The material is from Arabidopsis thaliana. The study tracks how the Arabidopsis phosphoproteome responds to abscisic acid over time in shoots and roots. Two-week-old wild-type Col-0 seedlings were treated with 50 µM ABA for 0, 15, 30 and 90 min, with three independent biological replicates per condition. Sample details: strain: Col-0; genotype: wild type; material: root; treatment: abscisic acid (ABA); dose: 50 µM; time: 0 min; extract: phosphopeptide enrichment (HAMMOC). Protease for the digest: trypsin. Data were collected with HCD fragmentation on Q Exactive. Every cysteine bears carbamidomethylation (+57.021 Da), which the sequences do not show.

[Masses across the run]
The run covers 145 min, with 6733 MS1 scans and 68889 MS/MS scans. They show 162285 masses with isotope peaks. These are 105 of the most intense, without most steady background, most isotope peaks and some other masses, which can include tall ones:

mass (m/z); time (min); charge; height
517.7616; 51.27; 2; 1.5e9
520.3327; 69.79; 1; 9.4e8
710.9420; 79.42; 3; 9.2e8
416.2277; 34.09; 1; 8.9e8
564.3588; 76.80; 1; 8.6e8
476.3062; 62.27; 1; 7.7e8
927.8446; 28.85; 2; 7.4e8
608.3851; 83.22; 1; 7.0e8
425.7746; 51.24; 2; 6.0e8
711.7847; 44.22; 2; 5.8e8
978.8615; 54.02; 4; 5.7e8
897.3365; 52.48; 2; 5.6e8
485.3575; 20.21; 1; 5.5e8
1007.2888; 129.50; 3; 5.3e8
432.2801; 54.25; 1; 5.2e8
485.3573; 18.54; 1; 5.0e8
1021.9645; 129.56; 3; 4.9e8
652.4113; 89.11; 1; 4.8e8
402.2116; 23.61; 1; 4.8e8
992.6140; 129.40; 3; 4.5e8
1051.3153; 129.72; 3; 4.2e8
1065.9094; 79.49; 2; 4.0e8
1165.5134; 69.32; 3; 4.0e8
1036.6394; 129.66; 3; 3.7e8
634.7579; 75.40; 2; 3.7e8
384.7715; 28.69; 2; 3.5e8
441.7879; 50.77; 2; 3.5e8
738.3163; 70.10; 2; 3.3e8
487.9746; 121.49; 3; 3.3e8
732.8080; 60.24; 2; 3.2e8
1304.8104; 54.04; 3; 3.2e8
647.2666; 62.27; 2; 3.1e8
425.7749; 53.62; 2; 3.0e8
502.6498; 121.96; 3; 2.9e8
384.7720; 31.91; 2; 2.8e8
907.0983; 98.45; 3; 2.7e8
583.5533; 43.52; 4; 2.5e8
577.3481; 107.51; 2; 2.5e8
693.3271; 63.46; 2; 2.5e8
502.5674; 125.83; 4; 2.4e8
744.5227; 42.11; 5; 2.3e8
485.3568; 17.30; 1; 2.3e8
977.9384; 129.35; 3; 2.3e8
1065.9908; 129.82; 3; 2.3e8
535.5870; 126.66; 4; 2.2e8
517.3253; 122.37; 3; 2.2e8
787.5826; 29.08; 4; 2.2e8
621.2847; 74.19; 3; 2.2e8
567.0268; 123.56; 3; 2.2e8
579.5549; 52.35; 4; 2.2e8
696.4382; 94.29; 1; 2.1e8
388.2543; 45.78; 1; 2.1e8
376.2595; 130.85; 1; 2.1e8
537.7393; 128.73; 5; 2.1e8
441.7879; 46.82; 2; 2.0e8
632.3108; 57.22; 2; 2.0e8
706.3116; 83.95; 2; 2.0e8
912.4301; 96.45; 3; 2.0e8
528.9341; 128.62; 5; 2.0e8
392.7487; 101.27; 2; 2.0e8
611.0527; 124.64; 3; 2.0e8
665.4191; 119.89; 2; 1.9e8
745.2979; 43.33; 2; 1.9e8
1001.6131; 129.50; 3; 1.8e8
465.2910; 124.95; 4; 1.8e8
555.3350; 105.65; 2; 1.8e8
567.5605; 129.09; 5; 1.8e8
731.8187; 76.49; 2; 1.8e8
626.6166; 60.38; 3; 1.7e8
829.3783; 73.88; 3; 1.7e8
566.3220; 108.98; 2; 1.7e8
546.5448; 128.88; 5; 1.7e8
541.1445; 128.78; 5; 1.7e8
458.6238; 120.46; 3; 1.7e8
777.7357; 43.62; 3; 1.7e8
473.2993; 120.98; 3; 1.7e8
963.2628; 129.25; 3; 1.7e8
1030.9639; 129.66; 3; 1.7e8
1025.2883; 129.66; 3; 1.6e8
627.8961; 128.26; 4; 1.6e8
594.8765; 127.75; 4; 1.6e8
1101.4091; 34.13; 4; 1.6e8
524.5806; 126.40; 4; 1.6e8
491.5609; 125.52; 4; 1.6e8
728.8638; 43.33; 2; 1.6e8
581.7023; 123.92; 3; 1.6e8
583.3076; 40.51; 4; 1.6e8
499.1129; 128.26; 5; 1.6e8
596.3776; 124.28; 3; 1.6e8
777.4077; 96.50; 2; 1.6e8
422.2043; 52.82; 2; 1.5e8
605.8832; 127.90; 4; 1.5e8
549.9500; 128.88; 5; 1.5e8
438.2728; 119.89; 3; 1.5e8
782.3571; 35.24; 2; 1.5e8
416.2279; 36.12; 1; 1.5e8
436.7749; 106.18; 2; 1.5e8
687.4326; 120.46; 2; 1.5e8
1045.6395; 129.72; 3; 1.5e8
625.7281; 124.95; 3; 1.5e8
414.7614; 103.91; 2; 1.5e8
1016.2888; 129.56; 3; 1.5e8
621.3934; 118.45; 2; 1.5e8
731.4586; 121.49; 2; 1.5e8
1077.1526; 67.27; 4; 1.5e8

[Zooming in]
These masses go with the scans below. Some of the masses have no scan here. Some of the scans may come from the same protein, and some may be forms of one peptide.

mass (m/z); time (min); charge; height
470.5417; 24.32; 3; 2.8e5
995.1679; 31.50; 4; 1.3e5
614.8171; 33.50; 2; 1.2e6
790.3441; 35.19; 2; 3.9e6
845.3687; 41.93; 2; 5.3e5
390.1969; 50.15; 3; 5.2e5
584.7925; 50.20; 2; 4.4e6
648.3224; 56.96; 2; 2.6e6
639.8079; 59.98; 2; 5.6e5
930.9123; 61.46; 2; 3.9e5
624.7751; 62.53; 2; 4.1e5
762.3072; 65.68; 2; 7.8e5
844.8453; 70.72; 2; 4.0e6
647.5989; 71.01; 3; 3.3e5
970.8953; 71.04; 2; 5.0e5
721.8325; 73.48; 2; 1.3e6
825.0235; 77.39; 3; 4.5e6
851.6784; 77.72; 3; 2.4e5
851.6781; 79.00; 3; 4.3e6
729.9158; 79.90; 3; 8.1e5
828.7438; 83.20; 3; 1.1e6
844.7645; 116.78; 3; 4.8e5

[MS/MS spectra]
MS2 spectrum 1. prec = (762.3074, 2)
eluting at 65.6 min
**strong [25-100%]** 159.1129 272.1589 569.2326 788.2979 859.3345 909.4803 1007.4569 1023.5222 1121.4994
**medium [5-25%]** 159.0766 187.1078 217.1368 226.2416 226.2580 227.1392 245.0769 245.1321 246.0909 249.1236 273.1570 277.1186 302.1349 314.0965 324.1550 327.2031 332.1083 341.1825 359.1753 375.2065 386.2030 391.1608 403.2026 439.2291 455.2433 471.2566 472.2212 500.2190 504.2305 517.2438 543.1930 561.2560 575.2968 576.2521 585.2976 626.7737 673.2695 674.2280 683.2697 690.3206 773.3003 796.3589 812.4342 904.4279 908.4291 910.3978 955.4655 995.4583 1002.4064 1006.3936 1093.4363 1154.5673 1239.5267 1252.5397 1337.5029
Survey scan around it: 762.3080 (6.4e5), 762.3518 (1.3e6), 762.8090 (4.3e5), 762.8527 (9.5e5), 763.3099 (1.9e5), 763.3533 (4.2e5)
Match: FENMTQVMGGS(+79.97)SR - uncertain, 45%; FENMTQVMGGSS(+79.97)R - uncertain, 45%
From: Protein TONNEAU 1b (TON1B, Q9FQ24)
Fragment matches (first sequence):
249.1236	a2
277.1186	b2
391.1608	b3
543.1930	y5
576.2521	y6-H3PO4
674.2280	y6
773.3003	y7
904.4279	y9-H3PO4
1002.4064	y9

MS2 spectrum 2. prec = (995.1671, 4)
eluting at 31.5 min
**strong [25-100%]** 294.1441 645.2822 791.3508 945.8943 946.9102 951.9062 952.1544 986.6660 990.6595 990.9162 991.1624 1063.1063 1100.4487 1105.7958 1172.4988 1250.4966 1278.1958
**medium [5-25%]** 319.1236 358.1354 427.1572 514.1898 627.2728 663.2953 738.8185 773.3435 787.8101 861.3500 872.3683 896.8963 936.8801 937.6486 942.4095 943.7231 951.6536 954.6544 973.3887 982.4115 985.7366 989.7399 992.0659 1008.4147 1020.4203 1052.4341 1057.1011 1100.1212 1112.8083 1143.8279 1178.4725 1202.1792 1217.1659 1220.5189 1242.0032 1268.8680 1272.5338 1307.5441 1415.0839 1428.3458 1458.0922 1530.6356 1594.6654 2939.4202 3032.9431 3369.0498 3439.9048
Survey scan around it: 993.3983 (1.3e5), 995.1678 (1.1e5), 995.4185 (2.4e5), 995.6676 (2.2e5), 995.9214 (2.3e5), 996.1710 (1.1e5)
Match: unknown

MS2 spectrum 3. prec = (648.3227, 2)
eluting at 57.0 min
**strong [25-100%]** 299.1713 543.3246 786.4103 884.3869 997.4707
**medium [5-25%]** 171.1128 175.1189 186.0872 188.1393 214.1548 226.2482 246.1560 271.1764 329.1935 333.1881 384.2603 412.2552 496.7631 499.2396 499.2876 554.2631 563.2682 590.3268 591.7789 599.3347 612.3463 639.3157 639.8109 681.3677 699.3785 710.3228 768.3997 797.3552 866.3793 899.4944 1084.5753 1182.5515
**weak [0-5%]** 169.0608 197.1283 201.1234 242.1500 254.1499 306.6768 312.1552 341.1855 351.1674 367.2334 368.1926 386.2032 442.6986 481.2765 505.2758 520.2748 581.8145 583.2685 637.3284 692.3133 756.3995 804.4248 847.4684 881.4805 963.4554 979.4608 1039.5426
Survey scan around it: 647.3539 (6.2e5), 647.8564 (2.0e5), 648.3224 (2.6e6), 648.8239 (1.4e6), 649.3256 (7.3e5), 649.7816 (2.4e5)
Match: IGQISSS(+79.97)PLSAR - secure, 99%
From: Signal transducer, putative (DUF3550/UPF0682) (At3g03570, F4J153)
Fragment matches:
171.1128	b2
175.1189	y1
186.0872	internal GQ
201.1234	internal IS
214.1548	internal QI-CO
242.1500	internal QI
246.1560	y2
271.1764	a3
299.1713	b3
306.6768	y6-H3PO4 2+
333.1881	y3
384.2603	a4
386.2032	internal GQIS
412.2552	b4
442.6986	y8 2+
481.2765	b5-H2O
499.2396	y9 2+
499.2876	b5
543.3246	y5
554.2631	y10-H2O 2+
563.2682	y10 2+
583.2685	y11-NH3 2+
591.7789	y11 2+
599.3347	precursor-H3PO4 2+
612.3463	y6-H3PO4
639.3157	precursor-H2O 2+
639.8109	precursor-NH3 2+
692.3133	y6-H2O
699.3785	y7-H3PO4
710.3228	y6
786.4103	y8-H3PO4
797.3552	y7
866.3793	y8-H2O
884.3869	y8
899.4944	y9-H3PO4
963.4554	b9
979.4608	y9-H2O
997.4707	y9
1084.5753	y11-H3PO4
1182.5515	y11

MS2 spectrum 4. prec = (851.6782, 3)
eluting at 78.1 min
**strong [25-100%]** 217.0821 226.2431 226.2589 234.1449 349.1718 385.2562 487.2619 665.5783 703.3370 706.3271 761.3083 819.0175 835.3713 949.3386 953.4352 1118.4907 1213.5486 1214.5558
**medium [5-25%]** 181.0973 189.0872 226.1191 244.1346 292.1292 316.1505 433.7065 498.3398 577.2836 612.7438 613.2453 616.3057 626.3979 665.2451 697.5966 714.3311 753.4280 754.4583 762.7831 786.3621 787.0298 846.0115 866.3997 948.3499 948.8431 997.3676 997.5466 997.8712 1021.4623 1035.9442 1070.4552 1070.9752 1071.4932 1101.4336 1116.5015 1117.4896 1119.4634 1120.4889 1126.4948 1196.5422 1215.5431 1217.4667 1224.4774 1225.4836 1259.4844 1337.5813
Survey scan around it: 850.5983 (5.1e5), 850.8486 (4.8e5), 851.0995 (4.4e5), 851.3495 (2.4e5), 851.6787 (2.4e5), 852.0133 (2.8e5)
Match: SEVS(+79.97)PERETELDS(+79.97)VEEEVDSK - secure, 98%
From: Putative WEB family protein At1g65010, chloroplastic (At1g65010, F4I8B9)
Fragment matches:
189.0872	a2
217.0821	b2
234.1449	y2
316.1505	b3
349.1718	y3
577.2836	y5
612.7438	b10 2+
613.2453	b10 2+ isotope
706.3271	y6
761.3083	b13-H3PO4 2+
819.0175	precursor-H3PO4 3+
835.3713	y7
1035.9442	y17 2+
1070.4552	y18-H3PO4 2+
1101.4336	y9
1118.4907	y10-H3PO4
1126.4948	b10-H3PO4
1224.4774	b10
1225.4836	b10 isotope

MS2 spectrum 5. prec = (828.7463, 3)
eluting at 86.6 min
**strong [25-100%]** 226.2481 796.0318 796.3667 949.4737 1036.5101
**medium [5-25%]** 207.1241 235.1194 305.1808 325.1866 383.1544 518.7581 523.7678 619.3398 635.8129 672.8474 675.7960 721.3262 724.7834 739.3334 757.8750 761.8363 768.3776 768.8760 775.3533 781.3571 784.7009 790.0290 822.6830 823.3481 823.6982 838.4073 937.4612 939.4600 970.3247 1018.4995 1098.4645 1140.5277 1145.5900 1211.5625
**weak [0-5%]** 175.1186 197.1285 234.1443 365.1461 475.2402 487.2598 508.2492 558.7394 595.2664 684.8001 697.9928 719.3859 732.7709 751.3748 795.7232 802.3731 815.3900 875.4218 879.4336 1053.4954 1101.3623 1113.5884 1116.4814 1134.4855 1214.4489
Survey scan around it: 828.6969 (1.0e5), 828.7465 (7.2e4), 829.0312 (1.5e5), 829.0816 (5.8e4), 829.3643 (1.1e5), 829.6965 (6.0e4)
Match: unidentified

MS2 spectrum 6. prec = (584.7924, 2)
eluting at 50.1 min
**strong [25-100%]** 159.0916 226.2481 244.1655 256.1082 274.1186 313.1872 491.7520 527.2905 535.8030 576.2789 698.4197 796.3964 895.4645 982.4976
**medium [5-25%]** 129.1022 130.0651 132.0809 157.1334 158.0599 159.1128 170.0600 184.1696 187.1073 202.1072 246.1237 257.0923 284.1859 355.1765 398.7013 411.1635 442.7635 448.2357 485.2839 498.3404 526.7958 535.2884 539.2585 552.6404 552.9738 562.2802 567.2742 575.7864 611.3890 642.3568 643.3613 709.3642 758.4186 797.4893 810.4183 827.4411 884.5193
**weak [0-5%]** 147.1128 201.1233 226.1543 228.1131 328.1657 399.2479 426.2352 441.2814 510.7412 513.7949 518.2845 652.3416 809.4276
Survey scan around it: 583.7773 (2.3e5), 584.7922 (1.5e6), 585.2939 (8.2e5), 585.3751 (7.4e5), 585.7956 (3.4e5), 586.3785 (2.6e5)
Match: WSVSGLKS(+79.97)PK - secure, 99%
From: BTB/POZ domain-containing protein At1g67900 (At1g67900, Q9C9V6)
Fragment matches:
129.1022	y1-H2O
147.1128	y1
159.0916	W immonium
159.1128	internal SV-CO
187.1073	internal SV
226.1543	y2-H2O
244.1655	y2
246.1237	a2
256.1082	b2-H2O
274.1186	b2
313.1872	y3-H3PO4
355.1765	b3-H2O
398.7013	y7 2+
399.2479	y8-H3PO4 2+
411.1635	y3
441.2814	y4-H3PO4
442.7635	y9-H3PO4 2+
448.2357	y8 2+
491.7520	y9 2+
535.8030	precursor-H3PO4 2+
539.2585	y4
575.7864	precursor-H2O 2+
576.2789	precursor-NH3 2+
611.3890	y6-H3PO4
652.3416	y5
698.4197	y7-H3PO4
709.3642	y6
758.4186	b7
796.3964	y7
797.4893	y8-H3PO4
827.4411	b8-H3PO4
884.5193	y9-H3PO4
895.4645	y8
982.4976	y9

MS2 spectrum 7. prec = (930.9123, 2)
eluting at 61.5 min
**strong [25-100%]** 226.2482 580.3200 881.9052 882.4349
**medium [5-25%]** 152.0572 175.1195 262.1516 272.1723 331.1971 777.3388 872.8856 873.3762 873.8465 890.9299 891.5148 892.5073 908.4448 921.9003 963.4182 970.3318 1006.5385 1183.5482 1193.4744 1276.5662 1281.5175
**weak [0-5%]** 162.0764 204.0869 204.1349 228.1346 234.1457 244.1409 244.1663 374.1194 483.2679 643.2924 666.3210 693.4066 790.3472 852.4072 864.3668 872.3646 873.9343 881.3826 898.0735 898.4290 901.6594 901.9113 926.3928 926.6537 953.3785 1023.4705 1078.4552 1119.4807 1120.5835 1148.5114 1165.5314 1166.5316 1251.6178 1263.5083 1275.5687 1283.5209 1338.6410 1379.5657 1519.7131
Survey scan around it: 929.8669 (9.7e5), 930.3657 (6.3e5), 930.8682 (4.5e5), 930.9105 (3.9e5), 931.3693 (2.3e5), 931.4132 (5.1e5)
Match: INS(+79.97)QSMNDPTLPPNPR - probable, 85%; INSQS(+79.97)MNDPTLPPNPR - outside chance, 10%
From: Signal transducer, putative (DUF3550/UPF0682) (At3g03570, F4J153)
Fragment matches (first sequence):
175.1195	y1
228.1346	b2
272.1723	y2
483.2679	y4
580.3200	y5
643.2924	b6-H3PO4
693.4066	y6
872.3646	b8-H3PO4
891.5148	y8
970.3318	b8
1006.5385	y9
1120.5835	y10
1183.5482	b11-H3PO4
1251.6178	y11
1263.5083	b11-H2O
1281.5175	b11
1338.6410	y12

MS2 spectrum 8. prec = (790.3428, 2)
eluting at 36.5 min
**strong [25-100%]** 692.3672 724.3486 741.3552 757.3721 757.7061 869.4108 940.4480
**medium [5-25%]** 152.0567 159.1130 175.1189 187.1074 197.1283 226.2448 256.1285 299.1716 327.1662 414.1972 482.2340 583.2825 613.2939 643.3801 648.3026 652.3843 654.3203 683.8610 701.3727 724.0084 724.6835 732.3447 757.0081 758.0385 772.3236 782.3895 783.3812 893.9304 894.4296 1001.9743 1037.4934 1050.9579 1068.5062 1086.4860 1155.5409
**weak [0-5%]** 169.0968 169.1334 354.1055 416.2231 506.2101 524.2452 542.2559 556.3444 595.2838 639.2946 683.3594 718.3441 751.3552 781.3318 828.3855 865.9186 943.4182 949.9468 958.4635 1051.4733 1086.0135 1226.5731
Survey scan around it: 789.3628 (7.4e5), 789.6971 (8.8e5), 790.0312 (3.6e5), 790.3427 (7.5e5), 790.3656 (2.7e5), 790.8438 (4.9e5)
Match: SVS(+79.97)ASQASGAATSGYR - probable, 95%
From: Protein TONNEAU 1b (TON1B, Q9FQ24)
Fragment matches:
159.1130	a2
169.0968	b2-H2O
175.1189	y1
187.1074	b2
256.1285	b3-H3PO4
327.1662	b4-H3PO4
354.1055	b3
414.1972	b5-H3PO4
482.2340	y4
542.2559	b6-H3PO4
583.2825	y5
613.2939	b7-H3PO4
648.3026	y14-H3PO4 2+
654.3203	y6
741.3552	precursor-H3PO4 2+
781.3318	precursor-H2O 2+
828.3855	b10-H3PO4
869.4108	y9
940.4480	y10
1051.4733	y11-NH3
1068.5062	y11
1155.5409	y12
1226.5731	y13

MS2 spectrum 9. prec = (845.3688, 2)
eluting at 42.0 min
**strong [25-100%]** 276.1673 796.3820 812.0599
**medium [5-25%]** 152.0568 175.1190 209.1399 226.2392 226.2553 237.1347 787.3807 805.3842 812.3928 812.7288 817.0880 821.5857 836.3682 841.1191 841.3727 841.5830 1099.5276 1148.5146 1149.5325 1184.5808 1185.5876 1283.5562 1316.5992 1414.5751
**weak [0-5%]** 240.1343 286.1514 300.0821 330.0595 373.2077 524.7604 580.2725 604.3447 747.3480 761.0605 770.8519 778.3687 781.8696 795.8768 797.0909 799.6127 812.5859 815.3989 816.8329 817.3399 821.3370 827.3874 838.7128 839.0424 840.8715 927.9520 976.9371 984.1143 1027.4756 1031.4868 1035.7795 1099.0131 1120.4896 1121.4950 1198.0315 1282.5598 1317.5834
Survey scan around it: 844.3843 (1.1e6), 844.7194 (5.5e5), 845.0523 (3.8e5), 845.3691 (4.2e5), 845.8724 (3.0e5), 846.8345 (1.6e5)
Match: RESETES(+79.97)SLSLDTR - outside chance, 20%; RESETESS(+79.97)LSLDTR - outside chance, 15%; RESETESSLS(+79.97)LDTR - outside chance, 15%; RESET(+79.97)ESSLSLDTR - outside chance, 5%
From: Protein TONNEAU 1b (TON1B, Q9FQ24), if the peptide is right
Fragment matches (first sequence):
175.1190	y1
276.1673	y2
286.1514	b2
796.3820	precursor-H3PO4 2+
836.3682	precursor-H2O 2+
1316.5992	b12-H3PO4
1414.5751	b12

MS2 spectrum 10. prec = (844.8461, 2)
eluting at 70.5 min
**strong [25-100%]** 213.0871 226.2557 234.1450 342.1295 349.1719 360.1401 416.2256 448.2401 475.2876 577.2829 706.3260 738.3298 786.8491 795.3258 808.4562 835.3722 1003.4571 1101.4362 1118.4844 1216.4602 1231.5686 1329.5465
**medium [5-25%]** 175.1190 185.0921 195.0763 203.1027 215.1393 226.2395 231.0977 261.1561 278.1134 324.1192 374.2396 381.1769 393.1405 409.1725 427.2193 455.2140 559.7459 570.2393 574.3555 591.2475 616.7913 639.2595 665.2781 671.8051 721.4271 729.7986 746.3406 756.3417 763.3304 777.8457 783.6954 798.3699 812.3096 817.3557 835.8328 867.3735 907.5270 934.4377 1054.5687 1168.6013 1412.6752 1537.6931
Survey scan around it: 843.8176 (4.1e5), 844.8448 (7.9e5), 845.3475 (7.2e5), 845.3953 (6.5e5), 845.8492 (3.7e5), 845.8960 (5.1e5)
Against scan 4, this peptide measures about 864.34 Da lighter. The peaks in common include scan 4's y2, y3, y5, y6, y7 and y9. Shifted by that mass: that scan's b10 to 360.1401 (b3 here).
Match: ETELDS(+79.97)VEEEVDSK - secure, 99%
From: Putative WEB family protein At1g65010, chloroplastic (At1g65010, F4I8B9)
Fragment matches:
203.1027	a2
213.0871	b2-H2O
231.0977	b2
234.1450	y2
342.1295	b3-H2O
349.1719	y3
360.1401	b3
448.2401	y4
455.2140	b4-H2O
559.7459	y10-H3PO4 2+
570.2393	b5-H2O
577.2829	y5
665.2781	y11 2+
706.3260	y6
729.7986	y12 2+
756.3417	b7-H3PO4
817.3557	y7-H2O
835.3722	y7
835.8328	precursor-H2O 2+
934.4377	y8
1003.4571	y9-H3PO4
1101.4362	y9
1118.4844	y10-H3PO4
1216.4602	y10
1231.5686	y11-H3PO4
1329.5465	y11
Probably mixed in: YNDENM(+15.99)VSFVTLNK (2+, m/z 845.40): y2 261.1561, b2 278.1134, y3 374.2396, b3 393.1405, y4 475.2876, y5 574.3555, y6 721.4271, y7 808.4562, y8 907.5270, y10 1168.6013, y12 1412.6752

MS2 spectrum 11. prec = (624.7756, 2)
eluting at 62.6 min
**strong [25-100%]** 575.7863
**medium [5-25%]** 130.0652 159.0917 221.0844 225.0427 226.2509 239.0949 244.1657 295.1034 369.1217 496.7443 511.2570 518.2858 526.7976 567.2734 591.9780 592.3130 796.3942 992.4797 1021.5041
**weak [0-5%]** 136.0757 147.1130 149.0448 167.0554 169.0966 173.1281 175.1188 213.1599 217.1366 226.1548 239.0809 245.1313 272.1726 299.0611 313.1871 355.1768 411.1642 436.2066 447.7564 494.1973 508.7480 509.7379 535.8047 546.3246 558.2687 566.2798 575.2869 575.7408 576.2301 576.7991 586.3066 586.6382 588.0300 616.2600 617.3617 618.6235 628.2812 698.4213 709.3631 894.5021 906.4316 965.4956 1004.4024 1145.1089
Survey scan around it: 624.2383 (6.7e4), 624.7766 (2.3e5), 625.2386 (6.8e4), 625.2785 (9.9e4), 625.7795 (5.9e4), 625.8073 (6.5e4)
Compared with scan 6, this peptide measures about 79.97 Da heavier. The peaks in common include that scan's y1, y2, y3, y6 and y7.
Match: WS(+79.97)VSGLKS(+79.97)PK - secure, 99%
From: BTB/POZ domain-containing protein At1g67900 (At1g67900, Q9C9V6)
Fragment matches:
147.1130	y1
159.0917	W immonium
226.1548	y2-H2O
244.1657	y2
313.1871	y3-H3PO4
355.1768	b3-H3PO4
411.1642	y3
575.7863	precursor-H3PO4 2+
616.2600	precursor-NH3 2+
698.4213	y7-H3PO4
709.3631	y6
796.3942	y7

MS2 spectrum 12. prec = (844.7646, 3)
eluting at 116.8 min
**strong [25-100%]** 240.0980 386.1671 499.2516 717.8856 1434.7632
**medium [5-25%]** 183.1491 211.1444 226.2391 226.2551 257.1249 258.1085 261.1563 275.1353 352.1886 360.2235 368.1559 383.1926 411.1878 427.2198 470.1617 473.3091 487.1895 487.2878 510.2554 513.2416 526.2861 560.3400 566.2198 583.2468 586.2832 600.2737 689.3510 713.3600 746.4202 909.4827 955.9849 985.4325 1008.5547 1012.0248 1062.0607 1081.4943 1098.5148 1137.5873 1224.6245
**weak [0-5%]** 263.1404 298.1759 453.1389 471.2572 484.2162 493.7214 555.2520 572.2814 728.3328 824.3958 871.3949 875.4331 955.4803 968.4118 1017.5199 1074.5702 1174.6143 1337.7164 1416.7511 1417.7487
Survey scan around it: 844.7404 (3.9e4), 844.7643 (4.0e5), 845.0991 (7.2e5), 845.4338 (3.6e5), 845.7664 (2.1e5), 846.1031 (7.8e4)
Match: (+42.01)-SQQISGNNNIPLSEVYWSLVNK - secure, 99%
From: Signal transducer, putative (DUF3550/UPF0682) (At3g03570, F4J153)
Fragment matches:
183.1491	internal IP-CO
211.1444	internal IP
240.0980	b2-H2O
257.1249	internal QQ
258.1085	b2
261.1563	y2
263.1404	internal VY
298.1759	internal PLS
360.2235	y3
368.1559	b3-H2O
386.1671	b3
427.2198	internal PLSE
471.2572	a4
473.3091	y4
499.2516	b4
526.2861	internal PLSEV
560.3400	y5
586.2832	b5
689.3510	internal PLSEVY
717.8856	y12 2+
746.4202	y6
871.3949	b8
909.4827	y7
968.4118	b9-NH3
985.4325	b9
1008.5547	y8
1017.5199	y18 2+
1081.4943	b10-NH3
1098.5148	b10
1137.5873	y9
1224.6245	y10
1337.7164	y11
1416.7511	y12-H2O
1417.7487	y12-NH3
1434.7632	y12

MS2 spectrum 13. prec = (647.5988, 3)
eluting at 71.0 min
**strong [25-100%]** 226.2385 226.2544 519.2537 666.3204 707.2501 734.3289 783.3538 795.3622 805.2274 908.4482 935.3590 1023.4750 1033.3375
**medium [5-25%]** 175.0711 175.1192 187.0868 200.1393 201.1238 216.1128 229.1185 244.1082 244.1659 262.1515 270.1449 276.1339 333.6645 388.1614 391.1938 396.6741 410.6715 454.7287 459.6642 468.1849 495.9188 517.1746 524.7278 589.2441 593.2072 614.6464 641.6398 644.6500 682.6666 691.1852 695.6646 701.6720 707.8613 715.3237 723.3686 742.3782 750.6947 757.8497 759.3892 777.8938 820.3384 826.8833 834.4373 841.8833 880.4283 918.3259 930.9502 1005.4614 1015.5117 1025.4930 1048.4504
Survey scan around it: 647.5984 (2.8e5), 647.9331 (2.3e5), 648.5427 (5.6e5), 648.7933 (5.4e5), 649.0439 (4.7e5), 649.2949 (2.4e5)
Match: S(+79.97)RS(+79.97)AENIDLEFQESR - secure, 99%
From: BTB/POZ domain-containing protein At1g67900 (At1g67900, Q9C9V6)
Fragment matches:
175.1192	y1
201.1238	internal ID-CO
229.1185	internal ID
262.1515	y2
276.1339	internal FQ
333.6645	y5 2+
391.1938	y3
410.6715	b7-H3PO4 2+
454.7287	y7 2+
459.6642	b7 2+
468.1849	b8-H3PO4 2+
517.1746	b8 2+
519.2537	y4
524.7278	b9-H3PO4 2+
589.2441	b10-H3PO4 2+
593.2072	b5-H3PO4
666.3204	y5
691.1852	b5
707.2501	b6-H3PO4
795.3622	y6
805.2274	b6
820.3384	b7-H3PO4
908.4482	y7
935.3590	b8-H3PO4
1005.4614	y8-H2O
1023.4750	y8
1033.3375	b8
1048.4504	b9-H3PO4

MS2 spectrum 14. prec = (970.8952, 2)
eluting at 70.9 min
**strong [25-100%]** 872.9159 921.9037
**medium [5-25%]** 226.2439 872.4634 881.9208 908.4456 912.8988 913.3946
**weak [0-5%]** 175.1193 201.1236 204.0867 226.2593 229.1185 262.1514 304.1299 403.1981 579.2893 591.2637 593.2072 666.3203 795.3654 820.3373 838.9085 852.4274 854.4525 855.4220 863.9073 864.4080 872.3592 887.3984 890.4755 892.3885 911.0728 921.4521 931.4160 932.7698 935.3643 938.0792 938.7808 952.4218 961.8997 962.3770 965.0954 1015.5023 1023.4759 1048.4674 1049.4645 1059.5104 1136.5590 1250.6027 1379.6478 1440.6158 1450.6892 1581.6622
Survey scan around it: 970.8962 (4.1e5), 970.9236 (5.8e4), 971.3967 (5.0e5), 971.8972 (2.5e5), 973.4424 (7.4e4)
The same neutral mass as scan 13, in a different charge state and at about the same time. The peaks in common include scan 13's y1, y2, y5, y6, y7 and y8.
Match: S(+79.97)RS(+79.97)AENIDLEFQESR - secure, 99%
From: BTB/POZ domain-containing protein At1g67900 (At1g67900, Q9C9V6)
Fragment matches:
175.1193	y1
201.1236	internal ID-CO
229.1185	internal ID
262.1514	y2
593.2072	b5-H3PO4
666.3203	y5
795.3654	y6
820.3373	b7-H3PO4
887.3984	y14 2+
908.4456	y7
921.9037	precursor-H3PO4 2+
935.3643	b8-H3PO4
962.3770	precursor-NH3 2+
1023.4759	y8
1136.5590	y9
1250.6027	y10
1379.6478	y11
1450.6892	y12
1581.6622	b13-H3PO4

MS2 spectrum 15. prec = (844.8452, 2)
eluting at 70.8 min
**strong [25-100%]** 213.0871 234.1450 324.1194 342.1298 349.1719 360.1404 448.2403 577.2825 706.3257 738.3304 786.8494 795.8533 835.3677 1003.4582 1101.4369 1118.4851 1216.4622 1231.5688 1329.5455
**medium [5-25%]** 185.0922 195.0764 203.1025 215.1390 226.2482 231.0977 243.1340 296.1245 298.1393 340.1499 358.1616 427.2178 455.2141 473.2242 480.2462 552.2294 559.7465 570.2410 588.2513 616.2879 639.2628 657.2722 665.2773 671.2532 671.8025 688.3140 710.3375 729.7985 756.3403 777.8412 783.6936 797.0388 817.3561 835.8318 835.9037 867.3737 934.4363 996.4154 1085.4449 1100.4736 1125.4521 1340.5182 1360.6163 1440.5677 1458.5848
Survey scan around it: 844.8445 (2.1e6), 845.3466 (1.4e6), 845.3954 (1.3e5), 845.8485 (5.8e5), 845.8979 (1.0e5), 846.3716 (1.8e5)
Same precursor as scan 10 and at about the same time. Shared peaks include scan 10's y6, y7, y8, y9, y10, y11, y11 2+ and y12 2+.
Match: ETELDS(+79.97)VEEEVDSK - secure, 99%
From: Putative WEB family protein At1g65010, chloroplastic (At1g65010, F4I8B9)
Fragment matches:
203.1025	a2
213.0871	b2-H2O
215.1390	internal EL-CO
231.0977	b2
234.1450	y2
243.1340	internal EL
340.1499	internal ELD-H2O
342.1298	b3-H2O
349.1719	y3
358.1616	internal ELD
360.1404	b3
448.2403	y4
455.2141	b4-H2O
473.2242	b4
559.7465	y10-H3PO4 2+
570.2410	b5-H2O
577.2825	y5
588.2513	b5
616.2879	y11-H3PO4 2+
657.2722	b6-H3PO4
665.2773	y11 2+
688.3140	y6-H2O
706.3257	y6
729.7985	y12 2+
756.3403	b7-H3PO4
795.8533	precursor-H3PO4 2+
817.3561	y7-H2O
835.3677	y7
835.8318	precursor-H2O 2+
934.4363	y8
1003.4582	y9-H3PO4
1101.4369	y9
1118.4851	y10-H3PO4
1216.4622	y10
1231.5688	y11-H3PO4
1329.5455	y11
1340.5182	b11
1360.6163	y12-H3PO4
1440.5677	y12-H2O
1458.5848	y12

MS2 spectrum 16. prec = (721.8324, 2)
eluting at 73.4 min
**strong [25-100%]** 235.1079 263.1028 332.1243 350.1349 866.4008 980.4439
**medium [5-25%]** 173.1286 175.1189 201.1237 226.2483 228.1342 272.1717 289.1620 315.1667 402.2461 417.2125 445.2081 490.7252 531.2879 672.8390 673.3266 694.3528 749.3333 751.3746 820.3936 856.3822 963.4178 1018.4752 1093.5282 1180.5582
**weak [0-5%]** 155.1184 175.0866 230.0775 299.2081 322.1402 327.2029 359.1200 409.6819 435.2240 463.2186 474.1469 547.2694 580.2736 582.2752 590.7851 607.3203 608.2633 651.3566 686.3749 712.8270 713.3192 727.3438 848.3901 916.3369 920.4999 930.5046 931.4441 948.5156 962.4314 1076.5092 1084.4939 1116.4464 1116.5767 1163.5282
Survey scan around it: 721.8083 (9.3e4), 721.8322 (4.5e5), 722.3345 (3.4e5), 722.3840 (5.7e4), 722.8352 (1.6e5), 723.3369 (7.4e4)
Match: DFSINN(+0.98)GYELNR - secure, 99%
From: Protein TONNEAU 1b (TON1B, Q9FQ24)
Fragment matches:
173.1286	internal SI-CO
175.1189	y1
201.1237	internal SI
228.1342	internal IN
230.0775	internal NN(+0.98)
235.1079	a2
263.1028	b2
289.1620	y2
315.1667	internal SIN
322.1402	a3
332.1243	b3-H2O
350.1349	b3
402.2461	y3
435.2240	a4
445.2081	b4-H2O
463.2186	b4
490.7252	y8 2+
531.2879	y4
547.2694	y9 2+
582.2752	y10-NH3 2+
590.7851	y10 2+
694.3528	y5
712.8270	precursor-H2O 2+
713.3192	precursor-NH3 2+
751.3746	y6
848.3901	y7-H2O
866.4008	y7
962.4314	y8-H2O
963.4178	y8-NH3
980.4439	y8
1076.5092	y9-NH3
1093.5282	y9
1163.5282	y10-NH3
1180.5582	y10

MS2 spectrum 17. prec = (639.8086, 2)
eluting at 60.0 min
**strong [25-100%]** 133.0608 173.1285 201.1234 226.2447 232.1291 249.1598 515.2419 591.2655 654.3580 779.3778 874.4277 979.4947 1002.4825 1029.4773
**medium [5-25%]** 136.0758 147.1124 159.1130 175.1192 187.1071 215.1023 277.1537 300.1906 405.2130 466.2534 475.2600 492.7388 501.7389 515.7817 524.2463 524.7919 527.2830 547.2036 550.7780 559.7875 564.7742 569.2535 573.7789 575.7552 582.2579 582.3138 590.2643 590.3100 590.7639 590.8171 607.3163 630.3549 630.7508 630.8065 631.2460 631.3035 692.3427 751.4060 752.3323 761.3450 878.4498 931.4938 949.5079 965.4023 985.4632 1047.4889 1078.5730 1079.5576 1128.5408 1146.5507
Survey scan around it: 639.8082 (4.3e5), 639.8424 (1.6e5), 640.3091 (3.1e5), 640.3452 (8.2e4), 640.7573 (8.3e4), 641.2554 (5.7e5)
Match: LSLDRS(+79.97)PPTVN - secure, 99%
From: Putative WEB family protein At1g65010, chloroplastic (At1g65010, F4I8B9)
Fragment matches:
133.0608	y1
173.1285	a2
201.1234	b2
215.1023	y2-NH3
232.1291	y2
475.2600	b9-H3PO4 2+
515.2419	b9-H2O 2+
524.2463	b9 2+
524.7919	b10-H3PO4 2+
527.2830	y5
564.7742	b10-H2O 2+
573.7789	b10 2+
590.8171	precursor-H3PO4 2+
630.8065	precursor-H2O 2+
631.3035	precursor-H2O 2+ isotope
654.3580	b6-H3PO4
751.4060	b7-H3PO4
752.3323	b6
949.5079	b9-H3PO4
965.4023	y8
1029.4773	b9-H2O
1047.4889	b9
1128.5408	b10-H2O
1146.5507	b10

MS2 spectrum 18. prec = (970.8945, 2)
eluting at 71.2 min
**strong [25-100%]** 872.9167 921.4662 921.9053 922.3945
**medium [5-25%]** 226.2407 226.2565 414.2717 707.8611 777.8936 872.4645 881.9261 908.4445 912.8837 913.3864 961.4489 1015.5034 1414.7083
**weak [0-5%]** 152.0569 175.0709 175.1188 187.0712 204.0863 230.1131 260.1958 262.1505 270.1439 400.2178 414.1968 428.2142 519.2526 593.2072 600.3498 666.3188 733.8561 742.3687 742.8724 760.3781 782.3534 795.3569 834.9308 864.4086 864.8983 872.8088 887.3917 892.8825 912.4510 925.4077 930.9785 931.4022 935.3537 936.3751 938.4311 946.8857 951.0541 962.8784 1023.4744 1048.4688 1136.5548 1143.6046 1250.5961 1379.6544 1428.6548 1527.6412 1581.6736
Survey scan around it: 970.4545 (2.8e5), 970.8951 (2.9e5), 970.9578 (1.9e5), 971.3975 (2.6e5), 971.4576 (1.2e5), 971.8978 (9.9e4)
Same neutral mass as scan 13, at another charge and at about the same time. The peaks in common include that scan's y1, y2, y4, y5, y6, y7 and y8.
Match: S(+79.97)RS(+79.97)AENIDLEFQESR - secure, 99%
From: BTB/POZ domain-containing protein At1g67900 (At1g67900, Q9C9V6)
Fragment matches:
175.1188	y1
262.1505	y2
428.2142	internal AENI
519.2526	y4
593.2072	b5-H3PO4
666.3188	y5
795.3569	y6
887.3917	y14 2+
908.4445	y7
921.9053	precursor-H3PO4 2+
935.3537	b8-H3PO4
1023.4744	y8
1136.5548	y9
1250.5961	y10

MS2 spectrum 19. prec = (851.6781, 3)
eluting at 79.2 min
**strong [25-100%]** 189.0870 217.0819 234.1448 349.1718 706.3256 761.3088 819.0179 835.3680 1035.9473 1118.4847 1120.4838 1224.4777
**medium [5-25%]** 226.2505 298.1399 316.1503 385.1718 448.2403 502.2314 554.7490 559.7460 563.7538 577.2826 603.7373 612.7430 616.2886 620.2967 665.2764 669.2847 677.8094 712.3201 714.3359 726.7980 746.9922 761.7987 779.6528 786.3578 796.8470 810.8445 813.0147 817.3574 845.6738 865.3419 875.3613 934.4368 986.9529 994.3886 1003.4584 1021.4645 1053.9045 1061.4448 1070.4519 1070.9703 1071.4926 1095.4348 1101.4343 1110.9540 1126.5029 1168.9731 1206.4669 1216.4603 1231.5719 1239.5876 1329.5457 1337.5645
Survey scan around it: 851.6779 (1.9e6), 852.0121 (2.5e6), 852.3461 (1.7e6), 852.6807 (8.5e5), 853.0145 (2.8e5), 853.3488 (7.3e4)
The same precursor as scan 4. Recurring here: scan 4's b10 2+, y2, y3, y5, y6, y7, y9 and y17 2+.
Match: SEVS(+79.97)PERETELDS(+79.97)VEEEVDSK - secure, 99%
From: Putative WEB family protein At1g65010, chloroplastic (At1g65010, F4I8B9)
Fragment matches:
189.0870	a2
217.0819	b2
234.1448	y2
298.1399	b3-H2O
316.1503	b3
349.1718	y3
385.1718	b4-H3PO4
448.2403	y4
502.2314	y9-H3PO4 2+
559.7460	y10-H3PO4 2+
563.7538	b10-H3PO4 2+
577.2826	y5
603.7373	b10-H2O 2+
612.7430	b10 2+
616.2886	y11-H3PO4 2+
620.2967	b11-H3PO4 2+
665.2764	y11 2+
669.2847	b11 2+
677.8094	b12-H3PO4 2+
706.3256	y6
726.7980	b12 2+
761.3088	b13-H3PO4 2+
779.6528	y19 3+
810.8445	b14-H3PO4 2+
817.3574	y7-H2O
819.0179	precursor-H3PO4 3+
835.3680	y7
845.6738	precursor-H2O 3+
865.3419	b7
875.3613	b15-H3PO4 2+
934.4368	y8
986.9529	y17-H3PO4 2+
994.3886	b8
1003.4584	y9-H3PO4
1035.9473	y17 2+
1070.4519	y18-H3PO4 2+
1095.4348	b9
1101.4343	y9
1118.4847	y10-H3PO4
1126.5029	b10-H3PO4
1168.9731	y19 2+
1206.4669	b10-H2O
1216.4603	y10
1224.4777	b10
1231.5719	y11-H3PO4
1239.5876	b11-H3PO4
1329.5457	y11
1337.5645	b11

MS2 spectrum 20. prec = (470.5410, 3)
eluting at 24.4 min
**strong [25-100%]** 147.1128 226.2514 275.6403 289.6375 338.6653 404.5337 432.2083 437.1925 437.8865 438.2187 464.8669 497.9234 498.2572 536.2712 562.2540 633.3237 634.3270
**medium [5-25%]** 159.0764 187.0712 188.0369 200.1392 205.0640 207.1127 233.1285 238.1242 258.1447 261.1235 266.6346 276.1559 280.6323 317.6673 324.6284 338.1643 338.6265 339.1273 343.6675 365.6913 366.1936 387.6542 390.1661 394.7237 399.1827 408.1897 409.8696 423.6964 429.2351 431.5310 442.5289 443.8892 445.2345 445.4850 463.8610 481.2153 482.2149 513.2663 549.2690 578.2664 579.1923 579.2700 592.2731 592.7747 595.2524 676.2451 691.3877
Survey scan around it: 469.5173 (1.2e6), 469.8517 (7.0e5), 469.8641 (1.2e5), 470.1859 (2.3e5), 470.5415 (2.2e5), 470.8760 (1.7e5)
Match: KAS(+79.97)IDEHECLK - probable, 90%
From: UDP-glycosyltransferase 73B1 (UGT73B1, Q8VZE9)
Fragment matches:
147.1128	y1
200.1392	b2
343.6675	y5 2+
399.1827	y6-H2O 2+
408.1897	y6 2+
437.8865	precursor-H3PO4 3+
438.2187	precursor-H3PO4 3+ isotope
464.8669	precursor-NH3 3+
549.2690	y4
592.2731	y10-H3PO4 2+
592.7747	y10-H3PO4 2+ isotope
595.2524	b5

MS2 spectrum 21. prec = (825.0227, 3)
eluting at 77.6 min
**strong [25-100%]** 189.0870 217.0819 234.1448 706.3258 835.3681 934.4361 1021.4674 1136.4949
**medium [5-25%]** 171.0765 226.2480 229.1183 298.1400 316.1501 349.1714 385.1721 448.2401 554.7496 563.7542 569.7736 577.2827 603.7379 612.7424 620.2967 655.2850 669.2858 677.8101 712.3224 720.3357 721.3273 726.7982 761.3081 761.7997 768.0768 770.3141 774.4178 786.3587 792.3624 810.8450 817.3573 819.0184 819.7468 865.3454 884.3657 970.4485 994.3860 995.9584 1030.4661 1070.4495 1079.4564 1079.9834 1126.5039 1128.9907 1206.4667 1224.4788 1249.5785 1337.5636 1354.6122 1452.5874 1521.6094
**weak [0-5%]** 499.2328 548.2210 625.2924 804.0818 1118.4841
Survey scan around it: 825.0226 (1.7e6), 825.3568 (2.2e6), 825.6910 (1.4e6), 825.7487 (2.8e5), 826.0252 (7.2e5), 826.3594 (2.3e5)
Relative to scan 19, this peptide measures about 79.97 Da lighter. Shared peaks include scan 19's b12 2+, y2, y3, y4, y5, y6, y7 and y8. Moved by the same mass, divided by the ion's charge: scan 19's y9 to 1021.4674, y10 to 1136.4949, y11 to 1249.5785, y11 2+ to 625.2924, y17 2+ to 995.9584.
Match: SEVS(+79.97)PERETELDSVEEEVDSK - secure, 99%
From: Putative WEB family protein At1g65010, chloroplastic (At1g65010, F4I8B9)
Fragment matches:
189.0870	a2
217.0819	b2
229.1183	internal EV
234.1448	y2
298.1400	b3-H2O
316.1501	b3
349.1714	y3
385.1721	b4-H3PO4
448.2401	y4
499.2328	b9-H3PO4 2+
548.2210	b9 2+
563.7542	b10-H3PO4 2+
577.2827	y5
603.7379	b10-H2O 2+
612.7424	b10 2+
620.2967	b11-H3PO4 2+
625.2924	y11 2+
669.2858	b11 2+
677.8101	b12-H3PO4 2+
706.3258	y6
721.3273	b13-H3PO4 2+
726.7982	b12 2+
761.3081	b13-H2O 2+
761.7997	b13-NH3 2+
770.3141	b13 2+
792.3624	precursor-H3PO4 3+
810.8450	b14-H2O 2+
817.3573	y7-H2O
819.0184	precursor-H2O 3+
835.3681	y7
865.3454	b7
884.3657	b15 2+
934.4361	y8
994.3860	b8
995.9584	y17 2+
1021.4674	y9
1030.4661	y18-H3PO4 2+
1070.4495	y18-H2O 2+
1079.4564	y18 2+
1118.4841	y10-H2O
1126.5039	b10-H3PO4
1128.9907	y19 2+
1136.4949	y10
1206.4667	b10-H2O
1224.4788	b10
1249.5785	y11
1337.5636	b11
1354.6122	b12-H3PO4
1452.5874	b12
1521.6094	b13-H2O

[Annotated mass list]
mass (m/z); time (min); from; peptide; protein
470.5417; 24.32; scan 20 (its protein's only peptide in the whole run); KAS(+79.97)IDEHECLK; UGT73B1 (rests on one peptide)
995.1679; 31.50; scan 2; unlabelled; -
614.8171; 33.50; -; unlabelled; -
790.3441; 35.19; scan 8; SVS(+79.97)ASQASGAATSGYR; TON1B
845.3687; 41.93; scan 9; RESETES(+79.97)SLSLDTR (only a guess); TON1B, if the peptide is right
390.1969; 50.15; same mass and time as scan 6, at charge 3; WSVSGLKS(+79.97)PK; At1g67900
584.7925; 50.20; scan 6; WSVSGLKS(+79.97)PK; At1g67900
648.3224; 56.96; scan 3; IGQISSS(+79.97)PLSAR; Signal transducer, putative (DUF3550/UPF0682) (F4J153)
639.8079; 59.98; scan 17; LSLDRS(+79.97)PPTVN; At1g65010
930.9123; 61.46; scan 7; INS(+79.97)QSMNDPTLPPNPR (site uncertain); Signal transducer, putative (DUF3550/UPF0682) (F4J153)
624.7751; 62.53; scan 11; WS(+79.97)VSGLKS(+79.97)PK; At1g67900
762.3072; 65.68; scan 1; FENMTQVMGGS(+79.97)SR (site uncertain); TON1B
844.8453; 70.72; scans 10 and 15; ETELDS(+79.97)VEEEVDSK; At1g65010
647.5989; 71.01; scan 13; S(+79.97)RS(+79.97)AENIDLEFQESR; At1g67900
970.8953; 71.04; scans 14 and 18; S(+79.97)RS(+79.97)AENIDLEFQESR; At1g67900
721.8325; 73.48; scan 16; DFSINN(+0.98)GYELNR; TON1B
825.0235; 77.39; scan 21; SEVS(+79.97)PERETELDSVEEEVDSK; At1g65010
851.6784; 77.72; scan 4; SEVS(+79.97)PERETELDS(+79.97)VEEEVDSK; At1g65010
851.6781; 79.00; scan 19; SEVS(+79.97)PERETELDS(+79.97)VEEEVDSK; At1g65010
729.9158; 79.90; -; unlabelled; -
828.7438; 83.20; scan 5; unlabelled; -
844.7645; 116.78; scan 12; (+42.01)-SQQISGNNNIPLSEVYWSLVNK; Signal transducer, putative (DUF3550/UPF0682) (F4J153)

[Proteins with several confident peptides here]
- Scans 1, 8 and 16: 3 peptides of Protein TONNEAU 1b (TON1B, Q9FQ24). These scans cover residues 114-125, 143-155 and 187-202 of its 257 residues. Scan 9 may belong here too.
- Scans 3, 7 and 12: 3 peptides of Signal transducer, putative (DUF3550/UPF0682) (At3g03570, F4J153). These scans cover residues 2-23, 279-294 and 333-344 of its 607 residues.
- Scans 4, 10, 15, 17, 19 and 21: 3 peptides of Putative WEB family protein At1g65010, chloroplastic (At1g65010, F4I8B9). These scans cover residues 45-55 and 1267-1287 of its 1345 residues.
- Scans 6, 11, 13, 14 and 18: 2 peptides of BTB/POZ domain-containing protein At1g67900 (At1g67900, Q9C9V6). These scans cover residues 382-396 and 560-569 of its 631 residues.